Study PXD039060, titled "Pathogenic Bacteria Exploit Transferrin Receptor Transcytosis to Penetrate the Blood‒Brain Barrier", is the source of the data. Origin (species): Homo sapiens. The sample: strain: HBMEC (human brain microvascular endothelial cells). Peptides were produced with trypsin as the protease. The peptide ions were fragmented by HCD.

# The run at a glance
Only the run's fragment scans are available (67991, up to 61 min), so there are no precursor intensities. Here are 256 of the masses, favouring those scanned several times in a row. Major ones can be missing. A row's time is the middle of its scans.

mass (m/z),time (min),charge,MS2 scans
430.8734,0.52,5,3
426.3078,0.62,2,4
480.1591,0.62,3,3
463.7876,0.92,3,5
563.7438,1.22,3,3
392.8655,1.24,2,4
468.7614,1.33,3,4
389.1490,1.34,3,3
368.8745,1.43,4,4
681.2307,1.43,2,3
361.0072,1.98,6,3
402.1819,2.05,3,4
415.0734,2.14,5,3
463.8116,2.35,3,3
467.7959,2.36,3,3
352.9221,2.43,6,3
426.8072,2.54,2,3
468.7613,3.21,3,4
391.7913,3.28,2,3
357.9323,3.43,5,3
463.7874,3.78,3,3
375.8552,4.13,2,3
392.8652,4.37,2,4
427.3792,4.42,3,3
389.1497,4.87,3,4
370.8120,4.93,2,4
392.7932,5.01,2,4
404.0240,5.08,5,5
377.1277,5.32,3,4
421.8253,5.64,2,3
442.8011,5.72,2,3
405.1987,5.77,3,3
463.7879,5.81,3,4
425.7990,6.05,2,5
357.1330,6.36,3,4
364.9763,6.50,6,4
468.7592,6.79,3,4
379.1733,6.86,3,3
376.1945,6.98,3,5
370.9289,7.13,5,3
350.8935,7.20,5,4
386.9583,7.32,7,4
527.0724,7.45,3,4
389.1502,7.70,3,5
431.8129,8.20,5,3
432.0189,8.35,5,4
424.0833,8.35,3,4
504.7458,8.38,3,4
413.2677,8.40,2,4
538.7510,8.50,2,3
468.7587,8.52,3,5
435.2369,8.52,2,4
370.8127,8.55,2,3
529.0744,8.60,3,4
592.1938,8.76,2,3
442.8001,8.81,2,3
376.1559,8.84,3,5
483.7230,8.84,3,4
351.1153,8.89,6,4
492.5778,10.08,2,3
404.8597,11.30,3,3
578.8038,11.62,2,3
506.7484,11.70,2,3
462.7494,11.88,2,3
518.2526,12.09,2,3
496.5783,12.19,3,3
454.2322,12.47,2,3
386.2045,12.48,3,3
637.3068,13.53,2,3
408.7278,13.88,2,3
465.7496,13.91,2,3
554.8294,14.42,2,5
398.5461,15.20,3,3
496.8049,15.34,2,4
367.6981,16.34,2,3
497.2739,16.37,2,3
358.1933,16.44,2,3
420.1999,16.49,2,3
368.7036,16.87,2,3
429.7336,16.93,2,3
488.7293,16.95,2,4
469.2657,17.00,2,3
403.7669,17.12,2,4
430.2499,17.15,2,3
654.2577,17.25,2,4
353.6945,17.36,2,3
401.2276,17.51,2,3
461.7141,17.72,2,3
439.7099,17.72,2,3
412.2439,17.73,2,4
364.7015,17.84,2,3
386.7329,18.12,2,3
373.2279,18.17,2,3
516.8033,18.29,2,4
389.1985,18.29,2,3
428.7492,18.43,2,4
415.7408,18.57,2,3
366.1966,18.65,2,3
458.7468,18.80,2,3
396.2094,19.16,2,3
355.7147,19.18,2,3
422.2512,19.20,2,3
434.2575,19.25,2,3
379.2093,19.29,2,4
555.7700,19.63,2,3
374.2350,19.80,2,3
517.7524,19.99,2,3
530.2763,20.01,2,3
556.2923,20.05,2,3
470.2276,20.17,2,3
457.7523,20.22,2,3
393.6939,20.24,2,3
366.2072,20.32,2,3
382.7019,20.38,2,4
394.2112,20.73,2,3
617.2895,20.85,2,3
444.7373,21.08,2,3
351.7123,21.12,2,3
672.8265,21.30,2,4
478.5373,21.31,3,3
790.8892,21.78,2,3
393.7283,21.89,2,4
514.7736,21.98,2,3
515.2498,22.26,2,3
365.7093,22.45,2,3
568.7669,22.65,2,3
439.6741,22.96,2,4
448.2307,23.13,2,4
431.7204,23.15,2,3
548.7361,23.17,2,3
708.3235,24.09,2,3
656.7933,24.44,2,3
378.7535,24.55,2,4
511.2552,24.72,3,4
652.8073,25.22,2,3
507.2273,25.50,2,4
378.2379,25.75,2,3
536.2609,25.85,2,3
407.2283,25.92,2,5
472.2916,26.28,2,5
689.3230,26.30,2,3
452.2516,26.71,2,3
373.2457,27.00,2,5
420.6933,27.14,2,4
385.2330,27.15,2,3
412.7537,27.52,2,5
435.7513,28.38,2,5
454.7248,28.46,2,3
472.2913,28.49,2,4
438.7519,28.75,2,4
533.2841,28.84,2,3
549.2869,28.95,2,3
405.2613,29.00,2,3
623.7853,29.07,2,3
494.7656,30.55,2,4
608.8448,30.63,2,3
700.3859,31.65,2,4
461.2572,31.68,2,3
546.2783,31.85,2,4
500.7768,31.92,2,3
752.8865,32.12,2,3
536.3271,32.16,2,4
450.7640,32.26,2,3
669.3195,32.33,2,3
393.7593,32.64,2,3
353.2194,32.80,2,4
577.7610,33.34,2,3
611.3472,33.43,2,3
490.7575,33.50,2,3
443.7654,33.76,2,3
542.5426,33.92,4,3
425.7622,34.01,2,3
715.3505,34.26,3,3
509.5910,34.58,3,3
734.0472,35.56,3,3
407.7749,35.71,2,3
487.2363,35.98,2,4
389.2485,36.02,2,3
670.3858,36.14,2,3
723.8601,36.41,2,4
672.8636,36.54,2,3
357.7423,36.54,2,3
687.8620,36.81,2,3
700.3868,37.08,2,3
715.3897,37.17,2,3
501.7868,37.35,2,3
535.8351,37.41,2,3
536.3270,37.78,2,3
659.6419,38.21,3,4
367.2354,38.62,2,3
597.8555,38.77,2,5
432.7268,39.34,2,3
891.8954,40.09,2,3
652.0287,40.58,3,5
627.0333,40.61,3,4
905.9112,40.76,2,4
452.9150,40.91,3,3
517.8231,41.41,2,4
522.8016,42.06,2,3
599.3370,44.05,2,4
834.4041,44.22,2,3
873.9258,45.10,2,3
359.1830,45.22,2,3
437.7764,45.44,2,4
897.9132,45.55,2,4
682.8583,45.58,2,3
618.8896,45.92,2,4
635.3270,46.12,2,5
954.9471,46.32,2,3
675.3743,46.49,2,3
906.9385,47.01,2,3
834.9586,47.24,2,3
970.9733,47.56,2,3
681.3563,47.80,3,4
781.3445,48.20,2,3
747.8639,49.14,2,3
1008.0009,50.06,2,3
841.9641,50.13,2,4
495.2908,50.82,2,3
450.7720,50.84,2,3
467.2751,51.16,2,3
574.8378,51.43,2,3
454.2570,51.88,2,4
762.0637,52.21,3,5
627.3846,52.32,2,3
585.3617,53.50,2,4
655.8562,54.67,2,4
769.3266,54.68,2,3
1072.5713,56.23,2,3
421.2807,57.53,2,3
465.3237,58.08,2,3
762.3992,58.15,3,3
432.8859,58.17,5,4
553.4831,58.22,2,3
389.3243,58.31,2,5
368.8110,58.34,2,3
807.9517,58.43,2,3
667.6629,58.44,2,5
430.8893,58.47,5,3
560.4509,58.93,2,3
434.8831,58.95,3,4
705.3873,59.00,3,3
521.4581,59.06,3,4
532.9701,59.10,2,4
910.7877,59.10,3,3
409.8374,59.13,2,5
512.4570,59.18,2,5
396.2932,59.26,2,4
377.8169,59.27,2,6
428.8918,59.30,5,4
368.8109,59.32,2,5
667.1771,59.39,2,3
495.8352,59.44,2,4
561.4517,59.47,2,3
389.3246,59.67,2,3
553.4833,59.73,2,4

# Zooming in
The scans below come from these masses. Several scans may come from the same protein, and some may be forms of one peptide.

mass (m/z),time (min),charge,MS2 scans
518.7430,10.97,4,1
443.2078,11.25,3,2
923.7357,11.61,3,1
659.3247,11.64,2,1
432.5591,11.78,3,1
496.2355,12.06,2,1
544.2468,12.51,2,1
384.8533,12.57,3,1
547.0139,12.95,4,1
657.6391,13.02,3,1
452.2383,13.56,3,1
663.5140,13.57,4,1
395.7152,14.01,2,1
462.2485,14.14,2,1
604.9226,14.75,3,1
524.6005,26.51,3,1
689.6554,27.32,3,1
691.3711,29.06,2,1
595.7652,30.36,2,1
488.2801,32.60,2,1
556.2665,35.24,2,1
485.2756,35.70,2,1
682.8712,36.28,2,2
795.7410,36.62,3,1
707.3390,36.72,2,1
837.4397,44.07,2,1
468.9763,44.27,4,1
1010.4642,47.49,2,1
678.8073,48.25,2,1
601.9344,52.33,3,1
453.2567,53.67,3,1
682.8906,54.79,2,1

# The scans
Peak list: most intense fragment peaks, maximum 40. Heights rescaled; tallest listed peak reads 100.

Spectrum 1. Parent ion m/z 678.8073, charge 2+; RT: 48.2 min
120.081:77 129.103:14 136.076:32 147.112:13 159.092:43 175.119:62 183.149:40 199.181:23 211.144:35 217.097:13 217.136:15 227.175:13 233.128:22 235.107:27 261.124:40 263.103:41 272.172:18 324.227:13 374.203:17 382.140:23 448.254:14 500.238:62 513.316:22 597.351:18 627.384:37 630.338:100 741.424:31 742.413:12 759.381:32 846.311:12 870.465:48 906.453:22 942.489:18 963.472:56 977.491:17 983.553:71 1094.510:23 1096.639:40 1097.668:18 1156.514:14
What it could be: {"FDMGFEPQVMR": "very high"}
Source protein: Probable ATP-dependent RNA helicase DDX46 (DDX46, Q7L014)
Ions assigned: 120.081: imm F | 175.119: y1 | 235.107: a2 | 263.103: b2 | 630.338: y5 | 759.381: y6 | 906.453: y7 | 963.472: y8 | 1094.510: y9

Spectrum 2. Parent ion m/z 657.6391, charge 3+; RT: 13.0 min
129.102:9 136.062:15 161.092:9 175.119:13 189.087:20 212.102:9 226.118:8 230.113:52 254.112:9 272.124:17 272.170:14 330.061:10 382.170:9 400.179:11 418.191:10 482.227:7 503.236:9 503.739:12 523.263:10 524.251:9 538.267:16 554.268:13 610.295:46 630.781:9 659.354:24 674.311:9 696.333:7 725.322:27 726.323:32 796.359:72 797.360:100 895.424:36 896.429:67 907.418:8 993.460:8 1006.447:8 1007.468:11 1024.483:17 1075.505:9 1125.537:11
What it could be: {"ASEQAHPQEPAESAHEPR": "high"}
Source protein: A-kinase anchor protein 12 (AKAP12, Q02952)
Ions assigned: 175.119: y1 | 272.170: y2 | 538.267: y4 | 674.311: y12²⁺ | 696.333: y6 | 896.429: y8 | 993.460: y9

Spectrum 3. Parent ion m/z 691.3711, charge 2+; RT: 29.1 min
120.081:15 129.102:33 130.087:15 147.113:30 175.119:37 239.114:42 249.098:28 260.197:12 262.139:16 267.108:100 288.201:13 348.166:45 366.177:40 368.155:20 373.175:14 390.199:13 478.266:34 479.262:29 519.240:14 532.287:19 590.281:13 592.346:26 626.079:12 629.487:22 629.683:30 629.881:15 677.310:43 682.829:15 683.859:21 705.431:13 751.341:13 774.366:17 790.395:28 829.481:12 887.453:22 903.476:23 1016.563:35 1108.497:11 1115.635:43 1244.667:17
What it could be: {"HEVLLISAEQDK": "very high"}
Source protein: Vigilin (HDLBP, Q00341)
Ions assigned: 129.102: y1-H2O | 130.087: y1-NH3 | 147.113: y1 | 239.114: a2 | 249.098: b2-H2O | 262.139: y2 | 267.108: b2 | 348.166: b3-H2O | 366.177: b3 | 373.175: y3-NH3 | 390.199: y3 | 479.262: b4 | 519.240: y4 | 590.281: y5 | 592.346: b5 | 677.310: y6 | 705.431: b6 | 790.395: y7 | 903.476: y8 | 1016.563: y9 | 1115.635: y10 | 1244.667: y11

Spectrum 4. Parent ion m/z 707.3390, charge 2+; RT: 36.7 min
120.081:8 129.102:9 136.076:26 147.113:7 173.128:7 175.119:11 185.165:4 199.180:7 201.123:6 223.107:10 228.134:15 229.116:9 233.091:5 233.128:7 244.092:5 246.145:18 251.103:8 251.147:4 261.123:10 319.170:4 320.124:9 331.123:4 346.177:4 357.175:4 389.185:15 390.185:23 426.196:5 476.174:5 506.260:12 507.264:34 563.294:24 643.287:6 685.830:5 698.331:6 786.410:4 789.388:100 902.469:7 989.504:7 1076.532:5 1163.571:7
What it could be: {"YSSSSIPEPFGSR": "very high"}
Source protein: RelA-associated inhibitor (PPP1R13L, Q8WUF5)
Ions assigned: 120.081: imm F | 136.076: imm Y | 173.128: internal SI-CO | 175.119: y1 | 201.123: internal SI | 223.107: a2 | 233.091: b2-H2O | 251.103: b2 | 319.170: y3 | 320.124: b3-H2O | 389.185: internal PFGS | 563.294: y5 | 698.331: parent-H2O²⁺ | 789.388: y7 | 902.469: y8 | 989.504: y9 | 1076.532: y10 | 1163.571: y11

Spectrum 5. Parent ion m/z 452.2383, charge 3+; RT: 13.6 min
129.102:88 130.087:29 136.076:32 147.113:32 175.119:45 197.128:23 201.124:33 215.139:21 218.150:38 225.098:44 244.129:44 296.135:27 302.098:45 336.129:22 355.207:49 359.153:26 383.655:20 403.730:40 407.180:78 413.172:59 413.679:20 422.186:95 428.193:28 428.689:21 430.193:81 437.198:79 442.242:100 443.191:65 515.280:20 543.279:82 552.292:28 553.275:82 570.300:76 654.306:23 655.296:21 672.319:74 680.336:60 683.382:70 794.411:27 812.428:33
What it could be: {"KDDALELQSHAK": "very high"}
Source protein: A-kinase anchor protein 12 (AKAP12, Q02952)
Ions assigned: 129.102: y1-H2O | 130.087: y1-NH3 | 147.113: y1 | 201.124: y2-NH3 | 218.150: y2 | 225.098: internal SH | 244.129: b2 | 296.135: internal SHA | 302.098: internal DDA | 355.207: y3 | 359.153: b3 | 430.193: b4 | 442.242: y4 | 515.280: a5 | 543.279: b5 | 552.292: y5-H2O | 553.275: y5-NH3 | 570.300: y5 | 654.306: b6-H2O | 655.296: b6-NH3 | 672.319: b6 | 683.382: y6 | 794.411: y7-H2O | 812.428: y7

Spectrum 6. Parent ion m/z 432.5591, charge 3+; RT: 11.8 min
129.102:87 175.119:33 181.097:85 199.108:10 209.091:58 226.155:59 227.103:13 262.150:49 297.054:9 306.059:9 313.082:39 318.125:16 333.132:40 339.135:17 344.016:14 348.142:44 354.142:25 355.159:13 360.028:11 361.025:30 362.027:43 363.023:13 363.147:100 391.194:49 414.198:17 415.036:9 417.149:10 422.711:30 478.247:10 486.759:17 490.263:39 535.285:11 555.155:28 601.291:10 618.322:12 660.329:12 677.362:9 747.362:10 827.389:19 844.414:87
What it could be: {"EPPKPEQVESR": "very high"}
Source protein: Perilipin-3 (PLIN3, O60664)
Ions assigned: 175.119: y1 | 199.108: a2 | 209.091: b2-H2O | 226.155: internal PK | 227.103: b2 | 262.150: y2 | 355.159: internal PEQ | 391.194: y3 | 414.198: y7-NH3²⁺ | 422.711: y7²⁺ | 478.247: y8-NH3²⁺ | 486.759: y8²⁺ | 490.263: y4 | 535.285: y9²⁺ | 601.291: y5-NH3 | 618.322: y5 | 660.329: b6-H2O | 677.362: internal PPKPEQ | 747.362: y6 | 827.389: y7-NH3 | 844.414: y7

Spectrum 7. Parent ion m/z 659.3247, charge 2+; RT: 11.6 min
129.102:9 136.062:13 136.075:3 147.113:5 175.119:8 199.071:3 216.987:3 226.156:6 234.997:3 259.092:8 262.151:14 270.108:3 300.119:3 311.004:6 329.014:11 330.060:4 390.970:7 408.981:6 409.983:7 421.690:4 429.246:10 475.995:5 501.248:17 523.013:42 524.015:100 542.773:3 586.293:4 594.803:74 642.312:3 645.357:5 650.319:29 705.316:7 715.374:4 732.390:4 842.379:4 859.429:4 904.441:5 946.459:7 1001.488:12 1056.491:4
What it could be: {"EEISGSGTQPGGAK": "very low", "EPPKPEQVESR + a sodium ion in place of a proton (+21.982 Da) (site open)": "very low"}
Different peptides fit this precursor.
Ions assigned, assuming the first: 129.102: y1-H2O | 147.113: y1 | 259.092: b2 | 429.246: y5 | 594.803: y13²⁺ | 650.319: parent-H2O²⁺ | 715.374: y8 | 859.429: y10 | 946.459: y11

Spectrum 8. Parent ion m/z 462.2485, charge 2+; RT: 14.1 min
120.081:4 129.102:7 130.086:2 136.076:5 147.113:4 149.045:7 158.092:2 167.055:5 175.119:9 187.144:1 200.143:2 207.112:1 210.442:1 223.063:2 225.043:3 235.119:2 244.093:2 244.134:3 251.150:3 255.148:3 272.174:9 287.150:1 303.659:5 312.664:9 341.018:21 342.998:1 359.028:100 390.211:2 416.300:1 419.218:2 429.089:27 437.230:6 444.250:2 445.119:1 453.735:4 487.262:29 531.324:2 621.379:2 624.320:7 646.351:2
What it could be: {"WIHPASGR": "very high"}
Source protein: GTP:AMP phosphotransferase AK3, mitochondrial (AK3, Q9UIJ7)
Ions assigned: 158.092: y1-NH3 | 175.119: y1 | 244.134: y5²⁺ | 272.174: a2 | 303.659: y6-H2O²⁺ | 312.664: y6²⁺ | 390.211: y4 | 419.218: b3-H2O | 437.230: b3 | 453.735: parent-NH3²⁺ | 487.262: y5 | 624.320: y6

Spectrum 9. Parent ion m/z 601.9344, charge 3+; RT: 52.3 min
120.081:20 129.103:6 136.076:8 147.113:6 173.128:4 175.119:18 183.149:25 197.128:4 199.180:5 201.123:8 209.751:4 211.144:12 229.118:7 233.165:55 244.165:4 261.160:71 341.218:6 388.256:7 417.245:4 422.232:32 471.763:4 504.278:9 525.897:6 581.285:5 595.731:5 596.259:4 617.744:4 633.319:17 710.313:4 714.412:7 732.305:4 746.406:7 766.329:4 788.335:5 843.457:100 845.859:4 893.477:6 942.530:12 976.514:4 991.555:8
What it could be: {"LDILDTAGQEEFGAMR with a calcium ion in place of two protons (+37.947 Da) (unlocalised)": "low"}
Source protein: Ras-related protein R-Ras (RRAS, P10301) (or a close relative), if the peptide is right
Ions assigned: 120.081: imm F | 175.119: y1 | 201.123: a2 | 229.118: b2 | 525.897: y14³⁺ | 581.285: y5 | 596.259: parent-NH3³⁺ | 788.335: y14²⁺ | 845.859: y15²⁺

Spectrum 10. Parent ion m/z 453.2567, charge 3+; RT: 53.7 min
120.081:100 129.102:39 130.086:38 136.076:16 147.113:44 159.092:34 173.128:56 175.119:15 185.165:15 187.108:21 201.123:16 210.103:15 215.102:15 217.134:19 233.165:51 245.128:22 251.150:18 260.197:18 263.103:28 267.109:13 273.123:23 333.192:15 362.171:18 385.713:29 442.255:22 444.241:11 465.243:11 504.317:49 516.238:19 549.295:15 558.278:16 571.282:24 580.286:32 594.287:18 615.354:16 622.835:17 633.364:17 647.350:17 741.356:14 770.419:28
What it could be: {"LFDVLHEPFLK": "very high"}
Source protein: DNA excision repair protein ERCC-1 (ERCC1, P07992)
Ions assigned: 120.081: imm F | 129.102: y1-H2O | 130.086: y1-NH3 | 147.113: y1 | 187.108: internal DV-CO | 215.102: internal DV | 217.134: internal PF-CO | 233.165: a2 | 245.128: internal PF | 251.150: internal LH | 260.197: y2 | 263.103: internal FD | 267.109: internal HE | 362.171: internal FDV | 385.713: y6²⁺ | 442.255: y7²⁺ | 465.243: internal DVLH | 504.317: y4 | 615.354: y5-H2O | 622.835: y10²⁺ | 633.364: y5 | 770.419: y6

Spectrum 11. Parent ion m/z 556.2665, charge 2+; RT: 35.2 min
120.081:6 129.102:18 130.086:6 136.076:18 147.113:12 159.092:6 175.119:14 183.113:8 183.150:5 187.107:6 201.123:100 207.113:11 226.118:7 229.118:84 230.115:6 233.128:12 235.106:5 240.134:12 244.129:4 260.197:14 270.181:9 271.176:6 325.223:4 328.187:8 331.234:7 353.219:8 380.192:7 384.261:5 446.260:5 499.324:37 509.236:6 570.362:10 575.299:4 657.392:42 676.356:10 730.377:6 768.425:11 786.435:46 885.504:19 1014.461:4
What it could be: {"PYEFNWQK": "low"}
Source protein: 1-phosphatidylinositol 4,5-bisphosphate phosphodiesterase beta-4 (PLCB4, Q15147), if the peptide is right
Ions assigned: 120.081: imm F | 129.102: y1-H2O | 130.086: y1-NH3 | 136.076: imm Y | 147.113: y1 | 159.092: imm W | 233.128: a2 | 575.299: y4 | 1014.461: y7

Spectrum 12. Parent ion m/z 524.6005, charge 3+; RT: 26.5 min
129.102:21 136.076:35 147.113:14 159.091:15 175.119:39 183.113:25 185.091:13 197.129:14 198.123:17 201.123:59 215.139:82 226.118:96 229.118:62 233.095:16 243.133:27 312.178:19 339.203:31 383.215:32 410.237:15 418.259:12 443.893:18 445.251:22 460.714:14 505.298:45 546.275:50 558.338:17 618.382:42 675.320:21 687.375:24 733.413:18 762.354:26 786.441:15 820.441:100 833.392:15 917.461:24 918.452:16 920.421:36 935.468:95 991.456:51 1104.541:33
What it could be: {"LEPQIASASEYAHR": "very high"}
Source protein: Perilipin-3 (PLIN3, O60664)
Ions assigned: 136.076: imm Y | 175.119: y1 | 215.139: a2 | 243.133: b2 | 312.178: y2 | 339.203: internal PQI | 383.215: y3 | 410.237: internal PQIA | 443.893: y12³⁺ | 460.714: y8²⁺ | 546.275: y4 | 675.320: y5 | 762.354: y6 | 833.392: y7 | 920.421: y8 | 991.456: y9 | 1104.541: y10

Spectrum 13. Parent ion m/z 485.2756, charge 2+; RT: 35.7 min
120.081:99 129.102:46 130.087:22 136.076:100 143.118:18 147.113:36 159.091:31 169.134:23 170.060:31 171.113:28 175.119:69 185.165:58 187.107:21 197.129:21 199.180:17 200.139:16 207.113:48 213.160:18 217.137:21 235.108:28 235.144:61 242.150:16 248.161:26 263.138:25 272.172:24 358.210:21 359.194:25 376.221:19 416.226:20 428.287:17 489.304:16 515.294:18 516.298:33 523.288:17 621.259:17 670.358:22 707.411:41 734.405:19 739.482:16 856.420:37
What it could be: {"VYAFLQTK": "very high"}
Source protein: GTP:AMP phosphotransferase AK3, mitochondrial (AK3, Q9UIJ7)
Ions assigned: 120.081: imm F | 129.102: y1-H2O | 130.087: y1-NH3 | 136.076: imm Y | 147.113: y1 | 235.144: a2 | 248.161: y2 | 263.138: b2 | 358.210: y3-H2O | 359.194: y3-NH3 | 376.221: y3 | 489.304: y4 | 707.411: y6

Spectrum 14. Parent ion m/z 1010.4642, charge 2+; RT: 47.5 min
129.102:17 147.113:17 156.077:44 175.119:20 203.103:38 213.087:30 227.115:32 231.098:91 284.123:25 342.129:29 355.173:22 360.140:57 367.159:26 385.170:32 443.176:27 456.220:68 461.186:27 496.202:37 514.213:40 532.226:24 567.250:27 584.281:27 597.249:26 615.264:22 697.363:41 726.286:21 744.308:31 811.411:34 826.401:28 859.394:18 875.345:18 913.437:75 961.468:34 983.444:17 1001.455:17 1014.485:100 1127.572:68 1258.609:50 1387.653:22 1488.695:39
What it could be: {"TEETATEMLTSELQTQAH": "very high"}
Source protein: A-kinase anchor protein 12 (AKAP12, Q02952)
Ions assigned: 156.077: y1 | 203.103: a2 | 213.087: b2-H2O | 227.115: y2 | 231.098: b2 | 342.129: b3-H2O | 355.173: y3 | 360.140: b3 | 443.176: b4-H2O | 456.220: y4 | 461.186: b4 | 514.213: b5-H2O | 532.226: b5 | 567.250: y5-NH3 | 584.281: y5 | 615.264: b6-H2O | 697.363: y6 | 744.308: b7-H2O | 826.401: y7 | 875.345: b8-H2O | 913.437: y8 | 1001.455: parent-H2O²⁺ | 1014.485: y9 | 1127.572: y10 | 1258.609: y11 | 1387.653: y12 | 1488.695: y13

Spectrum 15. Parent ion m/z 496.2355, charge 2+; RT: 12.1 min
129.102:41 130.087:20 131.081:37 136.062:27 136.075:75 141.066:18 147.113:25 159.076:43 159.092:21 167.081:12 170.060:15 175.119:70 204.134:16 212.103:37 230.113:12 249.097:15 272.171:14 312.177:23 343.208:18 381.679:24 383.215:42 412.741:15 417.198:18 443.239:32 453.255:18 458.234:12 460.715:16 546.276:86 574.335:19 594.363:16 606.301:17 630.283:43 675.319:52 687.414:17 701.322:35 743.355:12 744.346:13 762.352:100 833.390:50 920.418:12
Relative to scan 12, this peptide measures about 580.32 Da lighter. Recurring here: scan 12's y2, y3, y4, y5, y6, y7, y8 and y8²⁺.
What it could be: {"ASASEYAHR": "very high"}
Source protein: Perilipin-3 (PLIN3, O60664)
Ions assigned: 131.081: a2 | 136.075: imm Y | 141.066: b2-H2O | 159.076: b2 | 175.119: y1 | 212.103: b3-H2O | 230.113: b3 | 312.177: y2 | 381.679: y6²⁺ | 383.215: y3 | 417.198: y7²⁺ | 460.715: y8²⁺ | 546.276: y4 | 675.319: y5 | 744.346: y6-H2O | 762.352: y6 | 833.390: y7 | 920.418: y8

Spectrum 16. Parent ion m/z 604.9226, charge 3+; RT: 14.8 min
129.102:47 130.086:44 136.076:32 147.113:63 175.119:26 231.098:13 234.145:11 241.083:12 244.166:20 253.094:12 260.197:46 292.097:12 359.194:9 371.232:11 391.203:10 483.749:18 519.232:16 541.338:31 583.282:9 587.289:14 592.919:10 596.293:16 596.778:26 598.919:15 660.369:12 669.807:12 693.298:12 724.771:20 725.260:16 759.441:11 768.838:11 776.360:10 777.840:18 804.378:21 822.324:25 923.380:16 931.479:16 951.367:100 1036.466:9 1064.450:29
What it could be: {"EESESTAVGQAHSDISK plus a calcium ion in place of two protons (+37.947 Da), site not determined": "low"}
Source protein: A-kinase anchor protein 12 (AKAP12, Q02952), if the peptide is right
Ions assigned: 129.102: y1-H2O | 130.086: y1-NH3 | 147.113: y1 | 231.098: a2 | 234.145: y2 | 241.083: b2-H2O | 359.194: internal STAV | 598.919: parent-H2O³⁺ | 669.807: y13²⁺ | 724.771: b14-H2O²⁺ | 725.260: b14-NH3²⁺ | 768.838: y15-H2O²⁺ | 777.840: y15²⁺ | 923.380: y8

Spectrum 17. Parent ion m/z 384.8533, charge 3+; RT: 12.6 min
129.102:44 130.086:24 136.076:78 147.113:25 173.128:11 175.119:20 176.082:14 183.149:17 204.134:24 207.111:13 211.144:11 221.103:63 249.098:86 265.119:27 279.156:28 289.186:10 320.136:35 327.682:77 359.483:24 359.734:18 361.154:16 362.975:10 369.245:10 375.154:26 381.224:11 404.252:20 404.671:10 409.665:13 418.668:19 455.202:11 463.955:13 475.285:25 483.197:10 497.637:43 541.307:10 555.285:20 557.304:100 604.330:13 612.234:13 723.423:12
What it could be: {"(-17.03)-QHAYEHSLGK": "very high"}
Source protein: Perilipin-3 (PLIN3, O60664)
Ions assigned: 129.102: y1-H2O | 130.086: y1-NH3 | 136.076: imm Y | 147.113: y1 | 204.134: y2 | 221.103: a2 | 249.098: b2 | 320.136: b3 | 375.154: b6²⁺ | 404.252: y4 | 409.665: b7-H2O²⁺ | 418.668: b7²⁺ | 455.202: a4 | 483.197: b4 | 541.307: y5 | 612.234: b5

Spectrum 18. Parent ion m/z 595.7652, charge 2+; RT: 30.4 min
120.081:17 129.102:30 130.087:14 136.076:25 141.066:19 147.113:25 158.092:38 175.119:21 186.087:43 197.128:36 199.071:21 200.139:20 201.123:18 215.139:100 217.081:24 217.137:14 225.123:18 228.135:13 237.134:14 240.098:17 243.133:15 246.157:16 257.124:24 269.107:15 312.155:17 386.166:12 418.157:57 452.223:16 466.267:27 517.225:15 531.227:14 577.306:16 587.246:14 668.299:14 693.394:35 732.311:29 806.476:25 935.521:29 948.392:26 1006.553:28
What it could be: {"ELSESQVHMM": "moderate"}
Source protein: A-kinase anchor protein 12 (AKAP12, Q02952), if the peptide is right
Ions assigned: 215.139: a2 | 225.123: b2-H2O | 243.133: b2 | 312.155: b3-H2O | 418.157: y3 | 452.223: internal SQVH | 517.225: y4 | 587.246: parent-NH3²⁺ | 732.311: y6 | 948.392: y8

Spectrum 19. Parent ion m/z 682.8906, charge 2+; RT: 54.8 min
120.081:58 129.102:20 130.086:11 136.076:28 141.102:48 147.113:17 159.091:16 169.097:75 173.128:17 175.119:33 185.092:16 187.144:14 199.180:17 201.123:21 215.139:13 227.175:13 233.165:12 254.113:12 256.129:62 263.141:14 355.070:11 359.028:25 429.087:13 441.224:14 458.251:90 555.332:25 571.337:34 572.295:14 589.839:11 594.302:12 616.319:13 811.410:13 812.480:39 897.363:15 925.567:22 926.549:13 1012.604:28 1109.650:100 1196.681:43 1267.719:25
What it could be: {"PASPSLQLLPWR": "very high"}
Source protein: RelA-associated inhibitor (PPP1R13L, Q8WUF5)
Ions assigned: 141.102: a2 | 159.091: imm W | 169.097: b2 | 173.128: internal SL-CO | 175.119: y1 | 185.092: internal SP | 199.180: internal LL-CO | 201.123: internal SL | 227.175: internal LL | 256.129: b3 | 441.224: y3-NH3 | 458.251: y3 | 555.332: y9²⁺ | 571.337: y4 | 589.839: y10-H2O²⁺ | 812.480: y6 | 925.567: y7 | 1012.604: y8 | 1109.650: y9 | 1196.681: y10 | 1267.719: y11

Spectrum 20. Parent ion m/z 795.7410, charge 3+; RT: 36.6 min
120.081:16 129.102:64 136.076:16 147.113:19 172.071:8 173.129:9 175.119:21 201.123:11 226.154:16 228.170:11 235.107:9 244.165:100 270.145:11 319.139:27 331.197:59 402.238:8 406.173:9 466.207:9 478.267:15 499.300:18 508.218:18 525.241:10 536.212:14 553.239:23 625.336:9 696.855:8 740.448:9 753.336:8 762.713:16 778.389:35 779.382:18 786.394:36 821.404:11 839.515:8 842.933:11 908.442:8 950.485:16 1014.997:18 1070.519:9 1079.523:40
What it could be: {"VKEESQLPGTGGPEDVLQPVQR and a sodium ion in place of a proton (+21.982 Da), position not fixed by the fragments": "low"}
Source protein: A-kinase anchor protein 12 (AKAP12, Q02952), if the peptide is right
Ions assigned: 175.119: y1 | 228.170: b2 | 402.238: y3 | 499.300: y4 | 740.448: y6 | 762.713: y21³⁺ | 786.394: y15²⁺ | 839.515: y7 | 842.933: y16²⁺ | 950.485: y18²⁺ | 1014.997: y19²⁺ | 1070.519: y20-H2O²⁺ | 1079.523: y20²⁺

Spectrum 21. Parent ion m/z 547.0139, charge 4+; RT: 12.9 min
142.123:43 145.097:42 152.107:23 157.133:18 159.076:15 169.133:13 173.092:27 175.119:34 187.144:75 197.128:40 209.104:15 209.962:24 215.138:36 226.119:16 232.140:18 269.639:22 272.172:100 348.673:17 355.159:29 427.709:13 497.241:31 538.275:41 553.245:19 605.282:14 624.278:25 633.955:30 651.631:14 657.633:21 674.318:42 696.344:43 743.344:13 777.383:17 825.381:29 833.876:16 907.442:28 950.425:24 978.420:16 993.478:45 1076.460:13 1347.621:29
Compared with scan 2, the neutral mass is about 214.13 Da heavier. The peaks in common include that scan's y1, y2, y4, y6, y9 and y12²⁺.
What it could be: {"LTASEQAHPQEPAESAHEPR": "high"}
Source protein: A-kinase anchor protein 12 (AKAP12, Q02952)
Ions assigned: 145.097: internal TA-CO | 159.076: internal AS | 173.092: internal TA | 175.119: y1 | 187.144: a2 | 197.128: b2-H2O | 209.104: internal AH | 215.138: b2 | 226.119: internal PQ | 269.639: y4²⁺ | 272.172: y2 | 348.673: y6²⁺ | 355.159: internal PQE | 497.241: y9²⁺ | 538.275: y4 | 553.245: y10-NH3²⁺ | 633.955: y17³⁺ | 657.633: y18³⁺ | 674.318: y12²⁺ | 696.344: y6 | 825.381: y7 | 833.876: y15-NH3²⁺ | 950.425: y17²⁺ | 993.478: y9 | 1347.621: y12

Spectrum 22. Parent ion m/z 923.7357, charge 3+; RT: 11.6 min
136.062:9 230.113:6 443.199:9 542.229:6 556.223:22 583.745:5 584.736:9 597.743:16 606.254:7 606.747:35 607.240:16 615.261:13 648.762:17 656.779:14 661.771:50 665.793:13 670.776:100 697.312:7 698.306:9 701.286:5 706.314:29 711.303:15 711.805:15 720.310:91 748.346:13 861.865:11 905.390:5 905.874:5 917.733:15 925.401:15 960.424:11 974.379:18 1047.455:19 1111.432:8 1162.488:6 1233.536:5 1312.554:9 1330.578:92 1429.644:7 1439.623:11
What it could be: {"RGGGDEESGEHTQVPADSPDSQEEQK": "high"}
Source protein: A-kinase anchor protein 12 (AKAP12, Q02952)
Ions assigned: 230.113: internal TQ | 443.199: b5 | 556.223: b11²⁺ | 597.743: b12-H2O²⁺ | 606.747: b12²⁺ | 656.779: y12-H2O²⁺ | 661.771: b13-H2O²⁺ | 665.793: y12²⁺ | 670.776: b13²⁺ | 701.286: b7 | 706.314: y13-H2O²⁺ | 711.303: b14-H2O²⁺ | 711.805: b14-NH3²⁺ | 720.310: b14²⁺ | 748.346: y6 | 861.865: b17²⁺ | 905.390: b18²⁺ | 917.733: parent-H2O³⁺ | 960.424: y8 | 974.379: b10 | 1047.455: y9 | 1111.432: b11 | 1162.488: y10 | 1233.536: y11 | 1312.554: y12-H2O | 1330.578: y12 | 1429.644: y13 | 1439.623: b14

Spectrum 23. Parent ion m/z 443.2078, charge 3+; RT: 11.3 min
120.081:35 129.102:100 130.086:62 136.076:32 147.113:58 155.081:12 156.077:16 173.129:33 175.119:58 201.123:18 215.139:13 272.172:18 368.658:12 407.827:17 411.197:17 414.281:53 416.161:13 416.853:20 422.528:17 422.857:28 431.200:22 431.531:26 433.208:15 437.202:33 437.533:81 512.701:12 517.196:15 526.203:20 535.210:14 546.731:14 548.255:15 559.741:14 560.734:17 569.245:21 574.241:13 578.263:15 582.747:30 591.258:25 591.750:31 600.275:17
What it could be: no peptide assigned

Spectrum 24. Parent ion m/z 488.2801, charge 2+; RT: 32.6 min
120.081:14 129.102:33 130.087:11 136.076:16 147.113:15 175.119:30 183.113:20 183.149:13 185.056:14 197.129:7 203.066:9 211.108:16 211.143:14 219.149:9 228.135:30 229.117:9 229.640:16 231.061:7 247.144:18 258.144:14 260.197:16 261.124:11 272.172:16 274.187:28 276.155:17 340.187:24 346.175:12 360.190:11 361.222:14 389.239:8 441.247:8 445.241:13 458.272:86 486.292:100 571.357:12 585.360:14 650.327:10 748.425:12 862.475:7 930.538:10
What it could be: {"LNYVPLEK": "very high"}
Source protein: Probable ATP-dependent RNA helicase DDX46 (DDX46, Q7L014)
Ions assigned: 129.102: y1-H2O | 130.087: y1-NH3 | 136.076: imm Y | 147.113: y1 | 211.108: b2-NH3 | 228.135: b2 | 258.144: y2-H2O | 276.155: y2 | 340.187: internal PLE | 360.190: internal YVP | 389.239: y3 | 486.292: y4 | 585.360: y5 | 748.425: y6 | 862.475: y7

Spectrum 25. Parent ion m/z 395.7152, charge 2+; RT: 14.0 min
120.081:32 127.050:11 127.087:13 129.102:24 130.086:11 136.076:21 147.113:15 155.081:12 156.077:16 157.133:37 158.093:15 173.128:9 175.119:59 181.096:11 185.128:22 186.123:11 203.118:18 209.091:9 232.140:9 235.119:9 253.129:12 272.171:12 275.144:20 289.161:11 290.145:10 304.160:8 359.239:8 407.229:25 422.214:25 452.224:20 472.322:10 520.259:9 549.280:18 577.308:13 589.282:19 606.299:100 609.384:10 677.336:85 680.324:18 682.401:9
What it could be: {"IAGPYNR": "very high"}
Source protein: Vigilin (HDLBP, Q00341)
Ions assigned: 127.087: internal GP-CO | 136.076: imm Y | 155.081: internal GP | 157.133: a2 | 158.093: y1-NH3 | 175.119: y1 | 185.128: b2 | 275.144: y4²⁺ | 289.161: y2 | 452.224: y3 | 549.280: y4 | 606.299: y5 | 677.336: y6

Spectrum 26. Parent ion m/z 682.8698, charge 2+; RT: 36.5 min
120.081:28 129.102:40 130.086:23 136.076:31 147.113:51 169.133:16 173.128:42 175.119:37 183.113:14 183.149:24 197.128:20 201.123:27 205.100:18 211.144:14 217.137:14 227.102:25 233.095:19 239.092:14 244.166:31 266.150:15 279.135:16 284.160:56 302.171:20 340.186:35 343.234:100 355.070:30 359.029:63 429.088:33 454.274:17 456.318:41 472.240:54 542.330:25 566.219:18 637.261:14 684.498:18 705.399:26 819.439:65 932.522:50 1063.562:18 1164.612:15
What it could be: {"LSTMINYAQPVK": "very high"}
Source protein: 1-phosphatidylinositol 4,5-bisphosphate phosphodiesterase beta-4 (PLCB4, Q15147)
Ions assigned: 129.102: y1-H2O | 130.086: y1-NH3 | 136.076: imm Y | 147.113: y1 | 169.133: internal PV-CO | 173.128: a2 | 183.113: b2-H2O | 197.128: internal PV | 201.123: b2 | 205.100: internal TM-CO | 233.095: internal TM | 284.160: b3-H2O | 302.171: b3 | 343.234: y3 | 542.330: y5 | 705.399: y6 | 819.439: y7 | 932.522: y8 | 1063.562: y9 | 1164.612: y10

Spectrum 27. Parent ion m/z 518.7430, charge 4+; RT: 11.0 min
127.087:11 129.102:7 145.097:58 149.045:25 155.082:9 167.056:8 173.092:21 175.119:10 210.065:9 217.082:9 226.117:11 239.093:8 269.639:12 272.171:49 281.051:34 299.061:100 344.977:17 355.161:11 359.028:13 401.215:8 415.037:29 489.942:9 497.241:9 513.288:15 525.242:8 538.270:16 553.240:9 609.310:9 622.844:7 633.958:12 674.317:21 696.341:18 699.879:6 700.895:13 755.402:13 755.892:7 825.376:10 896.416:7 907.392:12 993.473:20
Relative to scan 2, this peptide measures about 101.05 Da heavier. Shared peaks include scan 2's y1, y2, y4, y6, y8, y9 and y12²⁺.
What it could be: {"TASEQAHPQEPAESAHEPR": "very high"}
Source protein: A-kinase anchor protein 12 (AKAP12, Q02952)
Ions assigned: 145.097: a2 | 155.082: b2-H2O | 173.092: b2 | 175.119: y1 | 217.082: internal SE | 226.117: internal PQ | 269.639: y4²⁺ | 272.171: y2 | 355.161: internal PQE | 401.215: y3 | 497.241: y9²⁺ | 538.270: y4 | 609.310: y5 | 633.958: y17³⁺ | 674.317: y12²⁺ | 696.341: y6 | 825.376: y7 | 896.416: y8 | 993.473: y9

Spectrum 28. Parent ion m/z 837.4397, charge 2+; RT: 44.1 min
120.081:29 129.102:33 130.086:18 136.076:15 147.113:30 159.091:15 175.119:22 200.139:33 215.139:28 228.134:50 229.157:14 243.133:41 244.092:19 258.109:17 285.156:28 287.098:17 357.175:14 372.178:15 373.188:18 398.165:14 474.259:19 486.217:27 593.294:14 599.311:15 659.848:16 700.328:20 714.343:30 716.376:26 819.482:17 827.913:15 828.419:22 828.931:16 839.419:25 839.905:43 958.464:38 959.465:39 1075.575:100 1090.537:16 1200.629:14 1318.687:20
What it could be: none found

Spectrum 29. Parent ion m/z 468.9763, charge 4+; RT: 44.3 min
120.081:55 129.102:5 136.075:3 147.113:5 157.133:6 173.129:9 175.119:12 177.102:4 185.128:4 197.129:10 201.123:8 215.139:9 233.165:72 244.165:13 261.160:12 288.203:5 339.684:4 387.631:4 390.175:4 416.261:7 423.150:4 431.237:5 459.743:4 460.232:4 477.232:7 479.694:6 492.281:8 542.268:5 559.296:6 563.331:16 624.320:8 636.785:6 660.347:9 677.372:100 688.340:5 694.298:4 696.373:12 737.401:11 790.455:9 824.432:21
What it could be: {"IATSLDGFDVASVQQQR plus a calcium ion in place of two protons (+37.947 Da), site not determined": "low"}
Source protein: Perilipin-3 (PLIN3, O60664), if the peptide is right
Ions assigned: 120.081: imm F | 157.133: a2 | 175.119: y1 | 185.128: b2 | 431.237: y3 | 542.268: y4-NH3 | 559.296: y4 | 636.785: y11²⁺ | 694.298: y12²⁺

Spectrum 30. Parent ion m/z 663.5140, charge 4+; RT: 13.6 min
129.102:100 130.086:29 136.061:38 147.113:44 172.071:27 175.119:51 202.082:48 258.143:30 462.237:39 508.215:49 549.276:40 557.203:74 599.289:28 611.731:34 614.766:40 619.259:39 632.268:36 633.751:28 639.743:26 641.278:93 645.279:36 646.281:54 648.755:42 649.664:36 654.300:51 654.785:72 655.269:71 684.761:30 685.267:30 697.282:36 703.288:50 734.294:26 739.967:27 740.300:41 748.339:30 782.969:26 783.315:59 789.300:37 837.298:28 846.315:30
What it could be: {"GGGDEESGEHTQVPADSPDSQEEQK and a calcium ion in place of two protons (+37.947 Da), position not fixed by the fragments": "low"}
Source protein: A-kinase anchor protein 12 (AKAP12, Q02952), if the peptide is right
Ions assigned: 129.102: y1-H2O | 130.086: y1-NH3 | 147.113: y1 | 172.071: b3 | 258.143: y2-NH3 | 633.751: b13-NH3²⁺ | 684.761: y12²⁺ | 685.267: y12²⁺ iso1 | 734.294: y13²⁺ | 748.339: y6 | 837.298: b17-H2O²⁺ | 846.315: b17²⁺

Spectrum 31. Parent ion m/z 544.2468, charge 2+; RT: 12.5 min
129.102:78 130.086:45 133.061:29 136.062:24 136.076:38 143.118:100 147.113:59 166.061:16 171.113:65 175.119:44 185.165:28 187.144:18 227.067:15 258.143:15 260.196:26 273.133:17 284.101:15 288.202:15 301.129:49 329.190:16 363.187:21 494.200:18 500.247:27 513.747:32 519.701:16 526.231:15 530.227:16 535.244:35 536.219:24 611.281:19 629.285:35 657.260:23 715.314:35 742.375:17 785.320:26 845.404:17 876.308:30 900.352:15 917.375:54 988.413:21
What it could be: {"EDTLEHTDK": "high"}
Source protein: A-kinase anchor protein 12 (AKAP12, Q02952)
Ions assigned: 129.102: y1-H2O | 130.086: y1-NH3 | 147.113: y1 | 227.067: b2-H2O | 363.187: y3 | 500.247: y4 | 535.244: parent-H2O²⁺ | 611.281: y5-H2O | 629.285: y5 | 742.375: y6

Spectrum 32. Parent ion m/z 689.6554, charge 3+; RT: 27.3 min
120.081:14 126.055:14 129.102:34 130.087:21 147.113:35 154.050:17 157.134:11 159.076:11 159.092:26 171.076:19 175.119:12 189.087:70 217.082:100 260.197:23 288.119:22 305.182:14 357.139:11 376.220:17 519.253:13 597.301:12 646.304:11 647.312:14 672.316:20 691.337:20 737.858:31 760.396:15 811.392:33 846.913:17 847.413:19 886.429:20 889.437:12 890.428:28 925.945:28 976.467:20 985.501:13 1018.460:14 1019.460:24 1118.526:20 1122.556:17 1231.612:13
What it could be: {"SEASAFGASHHVAYFEASAK": "high"}
Source protein: Ras-related protein R-Ras (RRAS, P10301)
Ions assigned: 120.081: imm F | 129.102: y1-H2O | 130.087: y1-NH3 | 147.113: y1 | 159.076: internal AS | 189.087: a2 | 217.082: b2 | 288.119: b3 | 305.182: y3 | 357.139: b4-H2O | 376.220: y4 | 737.858: y14²⁺ | 811.392: y15²⁺ | 846.913: y16²⁺ | 847.413: y16²⁺ iso1 | 886.429: y8 | 890.428: y17²⁺ | 925.945: y18²⁺ | 985.501: y9 | 1122.556: y10

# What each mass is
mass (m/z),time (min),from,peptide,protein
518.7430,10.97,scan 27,TASEQAHPQEPAESAHEPR,AKAP12
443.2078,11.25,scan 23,unknown,-
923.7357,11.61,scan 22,RGGGDEESGEHTQVPADSPDSQEEQK,AKAP12
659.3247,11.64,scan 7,EEISGSGTQPGGAK (only a guess),-
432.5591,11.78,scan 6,EPPKPEQVESR,PLIN3
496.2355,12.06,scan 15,ASASEYAHR,PLIN3
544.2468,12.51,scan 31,EDTLEHTDK,AKAP12
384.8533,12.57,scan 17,(-17.03)-QHAYEHSLGK,PLIN3
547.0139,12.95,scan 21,LTASEQAHPQEPAESAHEPR,AKAP12
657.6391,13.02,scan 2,ASEQAHPQEPAESAHEPR,AKAP12
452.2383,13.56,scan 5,KDDALELQSHAK,AKAP12
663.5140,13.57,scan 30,GGGDEESGEHTQVPADSPDSQEEQK with a calcium ion in place of two protons (+37.947 Da); the site is not settled (only a guess),"AKAP12, if the peptide is right"
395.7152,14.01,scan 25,IAGPYNR,HDLBP
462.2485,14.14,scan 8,WIHPASGR,AK3
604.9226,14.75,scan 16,EESESTAVGQAHSDISK + a calcium ion in place of two protons (+37.947 Da) (site open) (only a guess),"AKAP12, if the peptide is right"
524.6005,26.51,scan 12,LEPQIASASEYAHR,PLIN3
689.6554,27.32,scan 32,SEASAFGASHHVAYFEASAK,RRAS
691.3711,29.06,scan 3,HEVLLISAEQDK,HDLBP
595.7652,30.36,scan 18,ELSESQVHMM (uncertain),"AKAP12, if the peptide is right"
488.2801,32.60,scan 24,LNYVPLEK,DDX46
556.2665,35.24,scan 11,PYEFNWQK (uncertain),"PLCB4, if the peptide is right"
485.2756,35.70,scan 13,VYAFLQTK,AK3
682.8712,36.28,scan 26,LSTMINYAQPVK,PLCB4
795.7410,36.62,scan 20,VKEESQLPGTGGPEDVLQPVQR with a sodium ion in place of a proton (+21.982 Da) (unlocalised) (only a guess),"AKAP12, if the peptide is right"
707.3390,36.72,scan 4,YSSSSIPEPFGSR,PPP1R13L
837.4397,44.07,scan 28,unknown,-
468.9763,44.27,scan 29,"IATSLDGFDVASVQQQR, carrying a calcium ion in place of two protons (+37.947 Da) at an undetermined site (only a guess)","PLIN3, if the peptide is right"
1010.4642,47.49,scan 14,TEETATEMLTSELQTQAH,AKAP12
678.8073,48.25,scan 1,FDMGFEPQVMR,DDX46
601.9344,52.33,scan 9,LDILDTAGQEEFGAMR with a calcium ion in place of two protons (+37.947 Da); the site is not settled (only a guess),"RRAS (or a close relative), if the peptide is right"
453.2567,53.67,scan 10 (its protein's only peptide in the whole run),LFDVLHEPFLK,ERCC1 (rests on one peptide)
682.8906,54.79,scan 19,PASPSLQLLPWR,PPP1R13L

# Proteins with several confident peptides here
- Scans 1 and 24: 2 peptides of Probable ATP-dependent RNA helicase DDX46 (DDX46, Q7L014). These scans cover residues 535-545 and 908-915 of its 1031 residues.
- Scans 2, 5, 14, 21, 22, 27 and 31: 7 peptides of A-kinase anchor protein 12 (AKAP12, Q02952). These scans cover residues 350-369, 537-562, 1240-1248, 1316-1327 and 1564-1581 of its 1782 residues. Scans 16, 18, 20 and 30 may belong here too.
- Scans 3 and 25: 2 peptides of Vigilin (HDLBP, Q00341). These scans cover residues 210-221 and 237-243 of its 1268 residues.
- Scans 4 and 19: 2 peptides of RelA-associated inhibitor (PPP1R13L, Q8WUF5). These scans cover residues 70-82 and 278-289 of its 828 residues.
- Scans 6, 12, 15 and 17: 4 peptides of Perilipin-3 (PLIN3, O60664). These scans cover residues 85-98, 248-257 and 315-325 of its 434 residues. Scan 29 may belong here too.
- Scans 8 and 13: 2 peptides of GTP:AMP phosphotransferase AK3, mitochondrial (AK3, Q9UIJ7). These scans cover residues 129-136 and 208-215 of its 227 residues.